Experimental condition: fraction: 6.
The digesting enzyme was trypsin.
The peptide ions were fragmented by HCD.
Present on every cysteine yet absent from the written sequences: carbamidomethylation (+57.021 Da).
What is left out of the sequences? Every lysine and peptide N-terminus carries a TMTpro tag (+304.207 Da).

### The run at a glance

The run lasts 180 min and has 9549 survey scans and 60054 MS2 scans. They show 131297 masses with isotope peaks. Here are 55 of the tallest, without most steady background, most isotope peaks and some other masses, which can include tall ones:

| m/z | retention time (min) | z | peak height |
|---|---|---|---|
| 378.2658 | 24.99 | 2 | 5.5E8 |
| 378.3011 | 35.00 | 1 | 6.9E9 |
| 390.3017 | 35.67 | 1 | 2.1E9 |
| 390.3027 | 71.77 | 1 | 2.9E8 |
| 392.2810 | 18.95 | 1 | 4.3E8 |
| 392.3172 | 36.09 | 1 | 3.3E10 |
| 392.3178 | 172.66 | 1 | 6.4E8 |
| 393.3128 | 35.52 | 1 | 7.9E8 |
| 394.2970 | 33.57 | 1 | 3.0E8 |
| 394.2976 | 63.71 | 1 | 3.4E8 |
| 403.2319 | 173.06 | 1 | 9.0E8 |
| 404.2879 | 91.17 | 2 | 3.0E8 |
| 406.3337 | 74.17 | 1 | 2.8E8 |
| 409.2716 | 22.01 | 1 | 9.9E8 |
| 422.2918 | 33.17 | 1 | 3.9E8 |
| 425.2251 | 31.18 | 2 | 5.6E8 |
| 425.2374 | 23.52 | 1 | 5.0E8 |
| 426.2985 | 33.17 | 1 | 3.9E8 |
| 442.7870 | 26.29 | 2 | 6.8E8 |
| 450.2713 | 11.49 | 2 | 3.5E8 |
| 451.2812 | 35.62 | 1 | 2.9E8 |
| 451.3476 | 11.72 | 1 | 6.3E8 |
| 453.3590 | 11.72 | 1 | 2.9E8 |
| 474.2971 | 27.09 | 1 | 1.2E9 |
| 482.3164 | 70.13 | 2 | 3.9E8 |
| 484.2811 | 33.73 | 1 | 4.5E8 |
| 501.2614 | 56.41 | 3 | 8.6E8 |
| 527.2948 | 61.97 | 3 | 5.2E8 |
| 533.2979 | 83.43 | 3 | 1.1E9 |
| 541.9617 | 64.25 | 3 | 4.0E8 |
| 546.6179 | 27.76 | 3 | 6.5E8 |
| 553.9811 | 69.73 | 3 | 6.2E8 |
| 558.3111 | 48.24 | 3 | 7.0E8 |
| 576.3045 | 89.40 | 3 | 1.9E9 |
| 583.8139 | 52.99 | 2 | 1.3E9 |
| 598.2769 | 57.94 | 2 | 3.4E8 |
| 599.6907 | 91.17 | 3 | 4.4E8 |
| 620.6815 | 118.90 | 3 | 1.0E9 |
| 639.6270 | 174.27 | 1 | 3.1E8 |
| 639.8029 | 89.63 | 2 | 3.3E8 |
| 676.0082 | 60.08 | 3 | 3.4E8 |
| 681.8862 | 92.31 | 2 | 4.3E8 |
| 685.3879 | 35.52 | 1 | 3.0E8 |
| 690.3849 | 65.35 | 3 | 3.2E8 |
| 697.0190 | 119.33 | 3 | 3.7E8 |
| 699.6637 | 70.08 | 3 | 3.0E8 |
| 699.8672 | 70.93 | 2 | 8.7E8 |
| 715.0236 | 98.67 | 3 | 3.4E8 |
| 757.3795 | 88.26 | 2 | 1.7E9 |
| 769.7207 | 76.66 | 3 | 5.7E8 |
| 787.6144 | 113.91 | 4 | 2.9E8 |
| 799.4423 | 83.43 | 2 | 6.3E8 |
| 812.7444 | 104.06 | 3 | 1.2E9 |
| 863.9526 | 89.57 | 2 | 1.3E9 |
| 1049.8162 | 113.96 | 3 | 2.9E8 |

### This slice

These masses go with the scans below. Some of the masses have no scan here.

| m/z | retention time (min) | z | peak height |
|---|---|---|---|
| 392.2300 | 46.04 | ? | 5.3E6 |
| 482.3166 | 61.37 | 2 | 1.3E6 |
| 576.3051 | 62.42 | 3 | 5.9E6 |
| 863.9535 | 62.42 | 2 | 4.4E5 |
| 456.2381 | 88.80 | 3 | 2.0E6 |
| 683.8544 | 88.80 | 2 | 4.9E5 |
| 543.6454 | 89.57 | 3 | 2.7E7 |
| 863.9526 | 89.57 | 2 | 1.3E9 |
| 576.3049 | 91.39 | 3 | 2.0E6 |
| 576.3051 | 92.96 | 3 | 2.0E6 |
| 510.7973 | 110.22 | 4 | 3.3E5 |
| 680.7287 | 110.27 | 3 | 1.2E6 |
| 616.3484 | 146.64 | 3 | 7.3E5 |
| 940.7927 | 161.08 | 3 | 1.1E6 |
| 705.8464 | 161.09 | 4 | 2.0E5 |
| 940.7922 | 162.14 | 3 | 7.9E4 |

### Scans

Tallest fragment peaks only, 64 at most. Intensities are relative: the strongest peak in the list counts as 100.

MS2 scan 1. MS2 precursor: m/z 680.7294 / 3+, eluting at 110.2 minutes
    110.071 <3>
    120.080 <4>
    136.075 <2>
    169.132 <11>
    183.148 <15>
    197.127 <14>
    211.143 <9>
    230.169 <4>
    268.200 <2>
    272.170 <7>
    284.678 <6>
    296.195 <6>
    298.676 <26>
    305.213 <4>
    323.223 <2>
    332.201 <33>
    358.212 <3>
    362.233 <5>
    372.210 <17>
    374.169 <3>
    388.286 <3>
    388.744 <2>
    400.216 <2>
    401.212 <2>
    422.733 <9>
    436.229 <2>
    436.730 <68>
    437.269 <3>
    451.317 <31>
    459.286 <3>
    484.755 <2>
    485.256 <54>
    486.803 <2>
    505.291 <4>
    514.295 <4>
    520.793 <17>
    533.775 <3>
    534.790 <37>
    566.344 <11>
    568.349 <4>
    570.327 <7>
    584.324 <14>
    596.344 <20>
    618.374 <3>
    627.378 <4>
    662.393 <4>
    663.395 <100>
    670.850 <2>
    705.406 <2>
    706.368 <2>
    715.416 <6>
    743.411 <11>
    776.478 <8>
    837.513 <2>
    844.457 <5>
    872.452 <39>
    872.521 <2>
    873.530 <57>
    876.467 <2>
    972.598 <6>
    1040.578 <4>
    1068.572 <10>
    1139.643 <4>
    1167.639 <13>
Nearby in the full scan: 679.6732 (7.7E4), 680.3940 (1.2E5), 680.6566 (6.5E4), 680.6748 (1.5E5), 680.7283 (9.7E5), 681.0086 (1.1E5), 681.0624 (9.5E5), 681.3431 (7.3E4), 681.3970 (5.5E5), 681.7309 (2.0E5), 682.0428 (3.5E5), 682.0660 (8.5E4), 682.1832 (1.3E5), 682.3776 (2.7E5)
Ranking:
  GPHFEPVVPLPDK (99%)
Fragment matches: 110.071 imm H | 120.080 imm F | 169.132 internal-PV-CO | 183.148 internal-PL-CO | 197.127 internal-PV | 211.143 internal-PL | 296.195 internal-PVV | 298.676 b3++ | 305.213 intact tag | 332.201 y3++ | 362.233 b1 | 372.210 b4++ | 374.169 internal-FEP | 388.744 y4++ | 436.730 b5++ | 437.269 y5++ | 451.317 y1 | 459.286 b2 | 485.256 b6++ | 486.803 y6++ | 534.790 b7++ | 566.344 y2 | 568.349 a3 | 584.324 b8++ | 596.344 b3 | 663.395 y3 | 715.416 a4 | 743.411 b4 | 776.478 y4 | 844.457 a5 | 872.452 b5 | 873.530 y5 | 972.598 y6 | 1040.578 a7 | 1068.572 b7 | 1139.643 a8 | 1167.639 b8

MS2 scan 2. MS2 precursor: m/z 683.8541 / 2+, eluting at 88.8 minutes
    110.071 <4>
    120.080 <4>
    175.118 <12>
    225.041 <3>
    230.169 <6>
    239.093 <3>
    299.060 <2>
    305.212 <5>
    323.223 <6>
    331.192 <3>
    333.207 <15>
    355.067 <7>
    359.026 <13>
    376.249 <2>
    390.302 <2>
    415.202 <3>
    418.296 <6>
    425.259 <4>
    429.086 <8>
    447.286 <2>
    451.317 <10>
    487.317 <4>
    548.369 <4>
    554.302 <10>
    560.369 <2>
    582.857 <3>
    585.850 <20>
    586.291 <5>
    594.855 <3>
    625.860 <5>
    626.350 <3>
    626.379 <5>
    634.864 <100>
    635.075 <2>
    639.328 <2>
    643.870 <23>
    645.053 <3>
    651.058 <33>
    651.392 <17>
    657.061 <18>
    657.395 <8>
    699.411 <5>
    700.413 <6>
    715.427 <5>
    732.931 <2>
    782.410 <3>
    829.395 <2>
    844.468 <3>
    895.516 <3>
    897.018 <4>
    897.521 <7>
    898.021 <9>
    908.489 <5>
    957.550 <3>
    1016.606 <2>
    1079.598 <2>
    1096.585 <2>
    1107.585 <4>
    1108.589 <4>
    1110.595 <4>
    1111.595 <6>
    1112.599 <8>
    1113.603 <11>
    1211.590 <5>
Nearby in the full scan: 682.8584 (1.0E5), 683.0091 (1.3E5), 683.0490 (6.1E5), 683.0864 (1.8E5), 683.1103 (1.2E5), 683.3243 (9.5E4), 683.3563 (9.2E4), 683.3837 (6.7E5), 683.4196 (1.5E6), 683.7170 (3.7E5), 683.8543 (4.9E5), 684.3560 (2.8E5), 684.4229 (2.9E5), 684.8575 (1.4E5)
Ranking:
  LS(+79.97)LDELHR (90%)
Fragment matches: 110.071 imm H | 175.118 y1 | 305.212 intact tag | 390.302 a1 | 418.296 b1 | 425.259 y3 | 487.317 b2-H3PO4 | 554.302 y4 | 634.864 precursor-H3PO4++ | 715.427 b4-H3PO4 | 782.410 y6 | 844.468 b5-H3PO4 | 957.550 b6-H3PO4

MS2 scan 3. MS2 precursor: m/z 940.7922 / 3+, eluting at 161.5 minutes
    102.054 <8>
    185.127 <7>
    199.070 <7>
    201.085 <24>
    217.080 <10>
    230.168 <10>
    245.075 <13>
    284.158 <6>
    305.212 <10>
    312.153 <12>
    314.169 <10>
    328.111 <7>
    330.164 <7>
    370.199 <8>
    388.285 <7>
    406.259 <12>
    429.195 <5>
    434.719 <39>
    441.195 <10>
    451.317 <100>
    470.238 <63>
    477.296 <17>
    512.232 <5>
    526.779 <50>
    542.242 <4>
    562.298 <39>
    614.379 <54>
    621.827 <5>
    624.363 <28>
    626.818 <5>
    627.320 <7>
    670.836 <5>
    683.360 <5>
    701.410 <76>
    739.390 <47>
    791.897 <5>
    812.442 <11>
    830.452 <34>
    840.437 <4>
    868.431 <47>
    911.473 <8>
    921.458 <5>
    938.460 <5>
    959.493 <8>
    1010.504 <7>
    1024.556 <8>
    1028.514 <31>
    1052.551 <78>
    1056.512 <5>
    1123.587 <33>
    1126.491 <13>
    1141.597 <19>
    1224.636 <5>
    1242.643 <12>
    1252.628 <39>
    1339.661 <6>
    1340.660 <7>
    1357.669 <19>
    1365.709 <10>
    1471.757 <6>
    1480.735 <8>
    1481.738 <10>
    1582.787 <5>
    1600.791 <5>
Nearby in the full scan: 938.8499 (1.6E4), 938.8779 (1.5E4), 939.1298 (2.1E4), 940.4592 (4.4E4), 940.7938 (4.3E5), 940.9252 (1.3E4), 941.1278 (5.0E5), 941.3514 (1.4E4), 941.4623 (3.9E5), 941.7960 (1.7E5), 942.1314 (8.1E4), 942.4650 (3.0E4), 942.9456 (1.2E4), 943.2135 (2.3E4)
Ranking:
  TAFDEAIAELDTLS(+79.97)EESYK (99%)
Fragment matches: 102.054 imm E | 185.127 internal-AI | 199.070 internal-DT-H2O | 201.085 internal-EA | 217.080 internal-DT | 245.075 internal-DE | 305.212 intact tag | 312.153 internal-LDT-H2O | 314.169 internal-EAI | 330.164 internal-LDT | 406.259 b1 | 429.195 internal-DEAI | 451.317 y1 | 477.296 b2 | 614.379 y2 | 621.827 y8-H3PO4++ | 624.363 b3 | 701.410 y3 | 739.390 b4 | 812.442 y4-H2O | 830.452 y4 | 840.437 a5 | 868.431 b5 | 921.458 b6-H2O | 959.493 y5 | 1024.556 a7 | 1028.514 y6-H3PO4 | 1052.551 b7 | 1123.587 b8 | 1126.491 y6 | 1141.597 y7-H3PO4 | 1224.636 a9 | 1242.643 y8-H3PO4 | 1252.628 b9 | 1357.669 y9-H3PO4 | 1365.709 b10 | 1480.735 b11 | 1481.738 b11 M+1

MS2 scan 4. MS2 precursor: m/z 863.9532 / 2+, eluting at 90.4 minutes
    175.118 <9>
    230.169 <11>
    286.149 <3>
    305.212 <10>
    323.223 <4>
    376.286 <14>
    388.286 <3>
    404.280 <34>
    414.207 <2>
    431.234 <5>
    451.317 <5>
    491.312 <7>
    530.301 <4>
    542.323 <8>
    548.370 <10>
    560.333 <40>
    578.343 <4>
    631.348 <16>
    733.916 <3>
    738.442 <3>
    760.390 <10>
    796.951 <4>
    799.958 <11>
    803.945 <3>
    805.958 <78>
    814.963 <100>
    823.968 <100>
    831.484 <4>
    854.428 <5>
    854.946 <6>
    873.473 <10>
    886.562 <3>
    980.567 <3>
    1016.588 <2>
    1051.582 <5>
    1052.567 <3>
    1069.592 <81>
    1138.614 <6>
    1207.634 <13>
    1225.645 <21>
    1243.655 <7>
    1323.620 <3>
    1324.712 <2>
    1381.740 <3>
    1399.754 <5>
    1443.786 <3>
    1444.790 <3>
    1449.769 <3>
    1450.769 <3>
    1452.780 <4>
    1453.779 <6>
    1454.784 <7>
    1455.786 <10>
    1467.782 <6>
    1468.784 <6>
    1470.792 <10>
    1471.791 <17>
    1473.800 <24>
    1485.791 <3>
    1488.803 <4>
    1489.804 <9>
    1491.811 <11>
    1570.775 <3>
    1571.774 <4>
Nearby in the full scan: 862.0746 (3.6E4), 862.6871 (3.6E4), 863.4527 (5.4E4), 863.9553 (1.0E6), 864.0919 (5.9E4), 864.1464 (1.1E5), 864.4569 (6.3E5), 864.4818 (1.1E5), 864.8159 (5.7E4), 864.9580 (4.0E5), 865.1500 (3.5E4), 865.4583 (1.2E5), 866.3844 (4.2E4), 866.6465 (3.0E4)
Ranking:
  VSS(+79.97)PVLETVQQR (99%)
Fragment matches: 175.118 y1 | 286.149 y2-NH3 | 305.212 intact tag | 376.286 a1 | 404.280 b1 | 414.207 y3-NH3 | 431.234 y3 | 491.312 b2 | 530.301 y4 | 560.333 b3-H3PO4 | 631.348 y5 | 760.390 y6 | 814.963 precursor-H3PO4++ | 854.428 b5 | 854.946 precursor-H2O++ | 873.473 y7 | 1051.582 y9-H2O | 1052.567 y9-NH3 | 1069.592 y9 | 1138.614 y10-H3PO4 | 1225.645 y11-H3PO4 | 1323.620 y11

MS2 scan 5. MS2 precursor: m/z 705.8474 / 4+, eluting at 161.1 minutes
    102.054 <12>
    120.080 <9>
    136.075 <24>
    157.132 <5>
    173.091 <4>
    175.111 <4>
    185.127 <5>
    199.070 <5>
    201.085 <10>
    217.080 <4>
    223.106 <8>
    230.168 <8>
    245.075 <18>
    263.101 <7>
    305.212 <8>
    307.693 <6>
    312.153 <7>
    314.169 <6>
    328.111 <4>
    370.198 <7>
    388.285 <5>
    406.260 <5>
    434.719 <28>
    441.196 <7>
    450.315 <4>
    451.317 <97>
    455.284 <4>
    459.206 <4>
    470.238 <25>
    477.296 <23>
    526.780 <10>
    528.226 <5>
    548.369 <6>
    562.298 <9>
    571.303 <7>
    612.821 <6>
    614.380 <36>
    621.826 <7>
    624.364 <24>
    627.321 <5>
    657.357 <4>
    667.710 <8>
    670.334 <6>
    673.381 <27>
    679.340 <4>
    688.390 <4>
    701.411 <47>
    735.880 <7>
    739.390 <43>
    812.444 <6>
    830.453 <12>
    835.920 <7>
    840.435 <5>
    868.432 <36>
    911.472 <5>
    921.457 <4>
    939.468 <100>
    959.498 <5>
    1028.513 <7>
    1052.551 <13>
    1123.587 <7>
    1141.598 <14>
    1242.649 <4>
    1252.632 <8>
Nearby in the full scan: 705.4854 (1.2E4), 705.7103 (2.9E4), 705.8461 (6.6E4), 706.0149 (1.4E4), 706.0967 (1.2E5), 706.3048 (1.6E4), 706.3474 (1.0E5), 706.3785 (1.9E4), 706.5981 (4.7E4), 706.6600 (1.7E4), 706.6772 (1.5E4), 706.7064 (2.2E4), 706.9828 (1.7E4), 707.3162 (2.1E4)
The same neutral mass as scan 3, at another charge and at about the same time. Recurring here: that scan's b7, b8, b9, y1, y2, y3, y4 and y5.
Ranking:
  TAFDEAIAELDTLS(+79.97)EESYK (98%)
Fragment matches: 102.054 imm E | 120.080 imm F | 136.075 imm Y | 157.132 internal-AI-CO | 173.091 internal-EA-CO | 185.127 internal-AI | 199.070 internal-DT-H2O | 201.085 internal-EA | 217.080 internal-DT | 245.075 internal-DE | 263.101 internal-FD | 305.212 intact tag | 307.693 y2++ | 314.169 internal-EAI | 406.260 b1 | 451.317 y1 | 459.206 internal-ELDT | 477.296 b2 | 571.303 y7-H3PO4++ | 614.380 y2 | 621.826 y8-H3PO4++ | 624.364 b3 | 679.340 y9-H3PO4++ | 701.411 y3 | 735.880 y10-H3PO4++ | 739.390 b4 | 812.444 y4-H2O | 830.453 y4 | 835.920 y12-H3PO4++ | 840.435 a5 | 868.432 b5 | 911.472 a6 | 921.457 b6-H2O | 939.468 b6 | 959.498 y5 | 1028.513 y6-H3PO4 | 1052.551 b7 | 1123.587 b8 | 1141.598 y7-H3PO4 | 1242.649 y8-H3PO4 | 1252.632 b9

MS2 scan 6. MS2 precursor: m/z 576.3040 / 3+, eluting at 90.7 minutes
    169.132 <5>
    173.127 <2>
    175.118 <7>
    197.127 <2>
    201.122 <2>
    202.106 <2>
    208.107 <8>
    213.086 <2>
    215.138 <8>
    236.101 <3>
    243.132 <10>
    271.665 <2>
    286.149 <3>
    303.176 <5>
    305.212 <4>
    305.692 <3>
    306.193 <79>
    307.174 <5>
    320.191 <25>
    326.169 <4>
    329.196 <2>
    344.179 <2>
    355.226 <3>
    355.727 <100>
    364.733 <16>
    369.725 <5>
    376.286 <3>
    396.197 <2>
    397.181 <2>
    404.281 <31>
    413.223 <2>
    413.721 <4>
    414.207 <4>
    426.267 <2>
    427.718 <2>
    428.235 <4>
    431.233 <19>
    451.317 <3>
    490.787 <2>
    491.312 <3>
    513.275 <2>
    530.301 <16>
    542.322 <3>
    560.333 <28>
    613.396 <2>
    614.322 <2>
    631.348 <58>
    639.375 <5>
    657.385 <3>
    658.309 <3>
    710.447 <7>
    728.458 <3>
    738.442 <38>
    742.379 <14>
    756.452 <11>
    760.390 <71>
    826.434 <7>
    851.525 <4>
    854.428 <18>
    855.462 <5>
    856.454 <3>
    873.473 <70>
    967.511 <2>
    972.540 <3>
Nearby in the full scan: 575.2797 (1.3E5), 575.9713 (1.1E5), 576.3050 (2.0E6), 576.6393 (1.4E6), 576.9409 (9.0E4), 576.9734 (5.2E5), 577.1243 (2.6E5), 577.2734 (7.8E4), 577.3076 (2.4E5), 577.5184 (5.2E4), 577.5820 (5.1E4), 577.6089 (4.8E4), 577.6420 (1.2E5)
Same neutral mass as scan 4, at another charge and at about the same time. The peaks in common include that scan's b2, b5, y1, y3, y4, y5, y6 and y7.
Ranking:
  VSS(+79.97)PVLETVQQR (98%)
Fragment matches: 169.132 internal-PV-CO | 173.127 internal-TV-CO | 175.118 y1 | 197.127 internal-PV | 201.122 internal-TV | 215.138 internal-LE-CO | 243.132 internal-LE | 286.149 y2-NH3 | 303.176 y2 | 305.212 intact tag | 307.174 y5-H2O++ | 326.169 internal-LET-H2O | 344.179 internal-LET | 376.286 a1 | 404.281 b1 | 413.223 y3-H2O | 414.207 y3-NH3 | 428.235 y7-H2O++ | 431.233 y3 | 491.312 b2 | 513.275 y4-NH3 | 530.301 y4 | 560.333 b3-H3PO4 | 614.322 y5-NH3 | 631.348 y5 | 657.385 b4-H3PO4 | 658.309 b3 | 742.379 y6-H2O | 756.452 b5-H3PO4 | 760.390 y6 | 826.434 a5 | 854.428 b5 | 855.462 y7-H2O | 856.454 y7-NH3 | 873.473 y7 | 967.511 b6 | 972.540 y8

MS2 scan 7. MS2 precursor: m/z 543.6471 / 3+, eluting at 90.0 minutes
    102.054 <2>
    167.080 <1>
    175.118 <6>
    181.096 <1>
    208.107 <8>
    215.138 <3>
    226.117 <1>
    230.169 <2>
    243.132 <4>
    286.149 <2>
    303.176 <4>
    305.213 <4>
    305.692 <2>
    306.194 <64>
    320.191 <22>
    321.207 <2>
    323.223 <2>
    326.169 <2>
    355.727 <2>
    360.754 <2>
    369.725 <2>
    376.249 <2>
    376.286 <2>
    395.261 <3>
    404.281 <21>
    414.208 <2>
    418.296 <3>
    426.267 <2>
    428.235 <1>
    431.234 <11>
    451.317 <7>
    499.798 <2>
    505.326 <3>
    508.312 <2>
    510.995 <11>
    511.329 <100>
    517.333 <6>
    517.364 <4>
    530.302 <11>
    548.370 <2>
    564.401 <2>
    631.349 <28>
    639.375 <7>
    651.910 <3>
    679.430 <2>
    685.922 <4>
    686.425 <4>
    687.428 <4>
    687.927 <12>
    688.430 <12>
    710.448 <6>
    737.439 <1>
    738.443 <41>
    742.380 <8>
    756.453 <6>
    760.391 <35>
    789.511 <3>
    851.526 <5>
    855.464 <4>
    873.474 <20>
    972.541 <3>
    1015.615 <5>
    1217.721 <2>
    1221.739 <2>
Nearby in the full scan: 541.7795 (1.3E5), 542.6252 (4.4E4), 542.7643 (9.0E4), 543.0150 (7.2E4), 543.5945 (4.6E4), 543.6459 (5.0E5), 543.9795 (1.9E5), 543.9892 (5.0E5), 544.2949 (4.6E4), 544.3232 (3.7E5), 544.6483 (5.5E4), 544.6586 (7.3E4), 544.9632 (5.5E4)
Ranking:
  VS(-18.01)SPVLETVQQR (45%)
  VSS(-18.01)PVLETVQQR (45%)
Localization is not certain.
Fragment matches for the first candidate: 102.054 imm E | 175.118 y1 | 286.149 y2-NH3 | 303.176 y2 | 305.213 intact tag | 376.286 a1 | 404.281 b1 | 414.208 y3-NH3 | 428.235 y7-H2O++ | 431.234 y3 | 530.302 y4 | 631.349 y5 | 639.375 b4-H2O | 738.443 b5-H2O | 742.380 y6-H2O | 756.453 b5 | 760.391 y6 | 851.526 b6-H2O | 855.464 y7-H2O | 873.474 y7 | 972.541 y8

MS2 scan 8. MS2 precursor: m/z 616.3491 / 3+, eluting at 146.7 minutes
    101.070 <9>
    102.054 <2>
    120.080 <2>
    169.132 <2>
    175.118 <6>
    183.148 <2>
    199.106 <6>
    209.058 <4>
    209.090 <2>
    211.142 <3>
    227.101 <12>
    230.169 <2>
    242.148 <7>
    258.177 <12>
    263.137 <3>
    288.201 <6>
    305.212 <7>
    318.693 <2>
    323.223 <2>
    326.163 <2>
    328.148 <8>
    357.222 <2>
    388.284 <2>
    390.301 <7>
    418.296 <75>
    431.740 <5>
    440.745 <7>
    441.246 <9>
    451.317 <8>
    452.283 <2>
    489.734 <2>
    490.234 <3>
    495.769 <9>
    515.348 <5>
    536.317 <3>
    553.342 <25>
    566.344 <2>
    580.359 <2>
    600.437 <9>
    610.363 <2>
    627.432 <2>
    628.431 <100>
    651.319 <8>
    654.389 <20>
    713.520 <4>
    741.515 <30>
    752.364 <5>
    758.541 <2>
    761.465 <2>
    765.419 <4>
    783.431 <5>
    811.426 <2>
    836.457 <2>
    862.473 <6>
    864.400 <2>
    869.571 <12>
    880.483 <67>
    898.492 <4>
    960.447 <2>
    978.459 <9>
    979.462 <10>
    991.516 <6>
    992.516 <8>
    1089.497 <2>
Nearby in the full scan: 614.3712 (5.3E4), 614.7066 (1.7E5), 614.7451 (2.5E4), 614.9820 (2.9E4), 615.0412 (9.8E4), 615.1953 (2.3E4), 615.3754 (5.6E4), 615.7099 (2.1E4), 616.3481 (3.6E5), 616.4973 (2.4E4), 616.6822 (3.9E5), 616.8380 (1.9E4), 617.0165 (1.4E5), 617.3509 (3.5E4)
Ranking:
  LPLLQPETPVS(+79.97)LR (98%)
Fragment matches: 101.070 imm Q | 102.054 imm E | 175.118 y1 | 183.148 internal-PL-CO | 199.106 internal-TP | 209.090 internal-PE-H2O | 211.142 internal-PL | 227.101 internal-PE | 242.148 internal-LQ | 288.201 y2 | 305.212 intact tag | 326.163 y5++ | 328.148 internal-PET | 357.222 y3-H3PO4 | 390.301 a1 | 418.296 b1 | 440.745 y8-H3PO4++ | 452.283 internal-PLLQ | 489.734 y8++ | 515.348 b2 | 553.342 y5-H3PO4 | 600.437 a3 | 628.431 b3 | 651.319 y5 | 654.389 y6-H3PO4 | 713.520 a4 | 741.515 b4 | 752.364 y6 | 783.431 y7-H3PO4 | 869.571 b5 | 880.483 y8-H3PO4 | 960.447 y8-H2O | 978.459 y8 | 979.462 y8 M+1 | 1089.497 y9-NH3

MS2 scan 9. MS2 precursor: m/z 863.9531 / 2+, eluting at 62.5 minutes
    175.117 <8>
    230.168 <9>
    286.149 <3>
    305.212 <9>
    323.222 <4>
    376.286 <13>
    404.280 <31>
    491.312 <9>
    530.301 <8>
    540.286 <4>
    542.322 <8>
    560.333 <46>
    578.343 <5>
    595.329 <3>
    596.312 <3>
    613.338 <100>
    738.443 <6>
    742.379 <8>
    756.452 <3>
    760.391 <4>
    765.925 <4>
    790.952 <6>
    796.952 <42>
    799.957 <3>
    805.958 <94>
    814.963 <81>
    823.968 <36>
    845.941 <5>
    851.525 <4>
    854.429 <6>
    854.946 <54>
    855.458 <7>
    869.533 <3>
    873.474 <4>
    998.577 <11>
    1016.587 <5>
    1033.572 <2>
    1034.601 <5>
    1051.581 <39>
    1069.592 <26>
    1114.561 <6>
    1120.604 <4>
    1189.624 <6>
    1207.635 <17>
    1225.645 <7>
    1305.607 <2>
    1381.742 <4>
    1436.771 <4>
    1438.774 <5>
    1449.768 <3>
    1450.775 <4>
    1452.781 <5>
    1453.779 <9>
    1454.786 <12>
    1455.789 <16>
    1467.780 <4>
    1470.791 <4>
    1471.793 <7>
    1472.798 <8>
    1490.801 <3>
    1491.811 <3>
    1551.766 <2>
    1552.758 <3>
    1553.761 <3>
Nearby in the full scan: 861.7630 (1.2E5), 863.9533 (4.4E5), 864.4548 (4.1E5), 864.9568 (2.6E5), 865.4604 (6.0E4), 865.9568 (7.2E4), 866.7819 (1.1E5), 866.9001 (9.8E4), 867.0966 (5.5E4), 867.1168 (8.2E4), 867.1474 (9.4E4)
Same precursor as scan 4, but 28 min earlier. Shared peaks include scan 4's b1, b2, b5, y1, y4, y6, y7 and y9.
Ranking:
  VSS(+79.97)PVLETVQQR (99%)
Fragment matches: 175.117 y1 | 286.149 y2-NH3 | 305.212 intact tag | 376.286 a1 | 404.280 b1 | 491.312 b2 | 530.301 y4 | 560.333 b3-H3PO4 | 613.338 y5-H2O | 742.379 y6-H2O | 756.452 b5-H3PO4 | 760.391 y6 | 814.963 precursor-H3PO4++ | 854.429 b5 | 854.946 precursor-H2O++ | 855.458 y7-H2O | 869.533 b6-H3PO4 | 873.474 y7 | 998.577 b7-H3PO4 | 1051.581 y9-H2O | 1069.592 y9 | 1225.645 y11-H3PO4 | 1305.607 y11-H2O

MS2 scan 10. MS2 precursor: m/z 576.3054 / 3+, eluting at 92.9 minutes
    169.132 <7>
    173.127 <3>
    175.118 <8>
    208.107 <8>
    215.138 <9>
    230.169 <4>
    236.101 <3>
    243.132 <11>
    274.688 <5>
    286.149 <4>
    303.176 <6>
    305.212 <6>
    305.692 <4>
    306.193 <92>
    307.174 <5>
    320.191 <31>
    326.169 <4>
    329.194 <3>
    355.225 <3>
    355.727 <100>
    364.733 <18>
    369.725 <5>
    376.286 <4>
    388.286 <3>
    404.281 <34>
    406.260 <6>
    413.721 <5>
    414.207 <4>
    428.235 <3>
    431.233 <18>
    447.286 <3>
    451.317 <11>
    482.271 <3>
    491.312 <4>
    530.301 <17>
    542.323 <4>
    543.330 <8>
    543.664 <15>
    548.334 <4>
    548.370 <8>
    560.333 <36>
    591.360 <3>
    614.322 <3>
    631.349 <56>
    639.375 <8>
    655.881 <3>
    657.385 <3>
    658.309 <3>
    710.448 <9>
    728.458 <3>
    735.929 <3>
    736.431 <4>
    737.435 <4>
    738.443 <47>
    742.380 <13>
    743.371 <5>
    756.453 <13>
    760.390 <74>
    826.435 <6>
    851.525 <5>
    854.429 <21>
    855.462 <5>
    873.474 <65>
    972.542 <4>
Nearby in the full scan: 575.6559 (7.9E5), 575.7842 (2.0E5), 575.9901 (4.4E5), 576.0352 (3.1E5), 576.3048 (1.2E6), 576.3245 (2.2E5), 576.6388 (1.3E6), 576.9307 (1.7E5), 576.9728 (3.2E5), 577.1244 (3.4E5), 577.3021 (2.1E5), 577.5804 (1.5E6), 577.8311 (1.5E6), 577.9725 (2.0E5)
Same neutral mass as scan 4, at another charge, but 2 min later. Recurring here: that scan's b2, b5, y1, y3, y4, y5, y6 and y7.
Ranking:
  VSS(+79.97)PVLETVQQR (99%)
Fragment matches: 175.118 y1 | 215.138 internal-LE-CO | 243.132 internal-LE | 286.149 y2-NH3 | 303.176 y2 | 305.212 intact tag | 307.174 y5-H2O++ | 376.286 a1 | 404.281 b1 | 414.207 y3-NH3 | 428.235 y7-H2O++ | 431.233 y3 | 491.312 b2 | 530.301 y4 | 560.333 b3-H3PO4 | 614.322 y5-NH3 | 631.349 y5 | 657.385 b4-H3PO4 | 658.309 b3 | 742.380 y6-H2O | 743.371 y6-NH3 | 756.453 b5-H3PO4 | 760.390 y6 | 826.435 a5 | 854.429 b5 | 855.462 y7-H2O | 873.474 y7 | 972.542 y8

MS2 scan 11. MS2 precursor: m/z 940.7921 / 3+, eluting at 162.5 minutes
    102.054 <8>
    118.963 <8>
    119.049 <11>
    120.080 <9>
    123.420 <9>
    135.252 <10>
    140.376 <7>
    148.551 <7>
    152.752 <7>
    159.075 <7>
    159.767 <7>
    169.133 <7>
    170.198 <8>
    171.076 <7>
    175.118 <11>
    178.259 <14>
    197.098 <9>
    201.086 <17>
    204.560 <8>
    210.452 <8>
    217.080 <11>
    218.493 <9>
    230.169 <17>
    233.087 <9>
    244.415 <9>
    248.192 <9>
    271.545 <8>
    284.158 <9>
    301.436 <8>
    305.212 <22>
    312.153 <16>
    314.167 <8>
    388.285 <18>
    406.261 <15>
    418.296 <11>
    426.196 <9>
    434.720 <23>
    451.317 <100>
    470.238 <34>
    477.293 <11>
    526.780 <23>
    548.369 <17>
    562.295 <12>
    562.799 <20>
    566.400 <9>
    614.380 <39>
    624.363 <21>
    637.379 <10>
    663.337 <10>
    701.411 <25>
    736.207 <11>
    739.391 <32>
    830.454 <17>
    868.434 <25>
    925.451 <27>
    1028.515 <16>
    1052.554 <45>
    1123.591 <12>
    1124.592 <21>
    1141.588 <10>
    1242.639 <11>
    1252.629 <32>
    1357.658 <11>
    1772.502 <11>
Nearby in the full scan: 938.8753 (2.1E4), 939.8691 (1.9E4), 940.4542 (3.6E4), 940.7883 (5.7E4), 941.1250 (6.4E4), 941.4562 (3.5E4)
Same precursor as scan 3. The peaks in common include that scan's b5, b7, b8, b9, y1, y2, y3 and y4.
Ranking:
  TAFDEAIAELDTLS(+79.97)EESYK (98%)
Fragment matches: 102.054 imm E | 120.080 imm F | 201.086 internal-EA | 217.080 internal-DT | 305.212 intact tag | 314.167 internal-EAI | 406.261 b1 | 451.317 y1 | 477.293 b2 | 614.380 y2 | 624.363 b3 | 701.411 y3 | 739.391 b4 | 830.454 y4 | 868.434 b5 | 1028.515 y6-H3PO4 | 1052.554 b7 | 1123.591 b8 | 1242.639 y8-H3PO4 | 1252.629 b9

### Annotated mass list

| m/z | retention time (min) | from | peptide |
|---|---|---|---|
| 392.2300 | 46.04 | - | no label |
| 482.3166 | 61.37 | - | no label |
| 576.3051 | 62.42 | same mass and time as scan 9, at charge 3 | VSS(+79.97)PVLETVQQR |
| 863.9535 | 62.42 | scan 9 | VSS(+79.97)PVLETVQQR |
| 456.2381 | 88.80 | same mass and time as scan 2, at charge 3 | LS(+79.97)LDELHR |
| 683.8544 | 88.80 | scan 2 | LS(+79.97)LDELHR |
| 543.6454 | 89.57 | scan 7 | VS(-18.01)SPVLETVQQR (site uncertain) |
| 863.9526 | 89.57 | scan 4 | VSS(+79.97)PVLETVQQR |
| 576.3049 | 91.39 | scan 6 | VSS(+79.97)PVLETVQQR |
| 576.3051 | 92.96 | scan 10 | VSS(+79.97)PVLETVQQR |
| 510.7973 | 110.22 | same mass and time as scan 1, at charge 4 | GPHFEPVVPLPDK |
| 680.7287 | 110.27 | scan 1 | GPHFEPVVPLPDK |
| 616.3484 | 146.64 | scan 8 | LPLLQPETPVS(+79.97)LR |
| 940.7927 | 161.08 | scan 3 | TAFDEAIAELDTLS(+79.97)EESYK |
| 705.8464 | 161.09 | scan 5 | TAFDEAIAELDTLS(+79.97)EESYK |
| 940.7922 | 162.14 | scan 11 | TAFDEAIAELDTLS(+79.97)EESYK |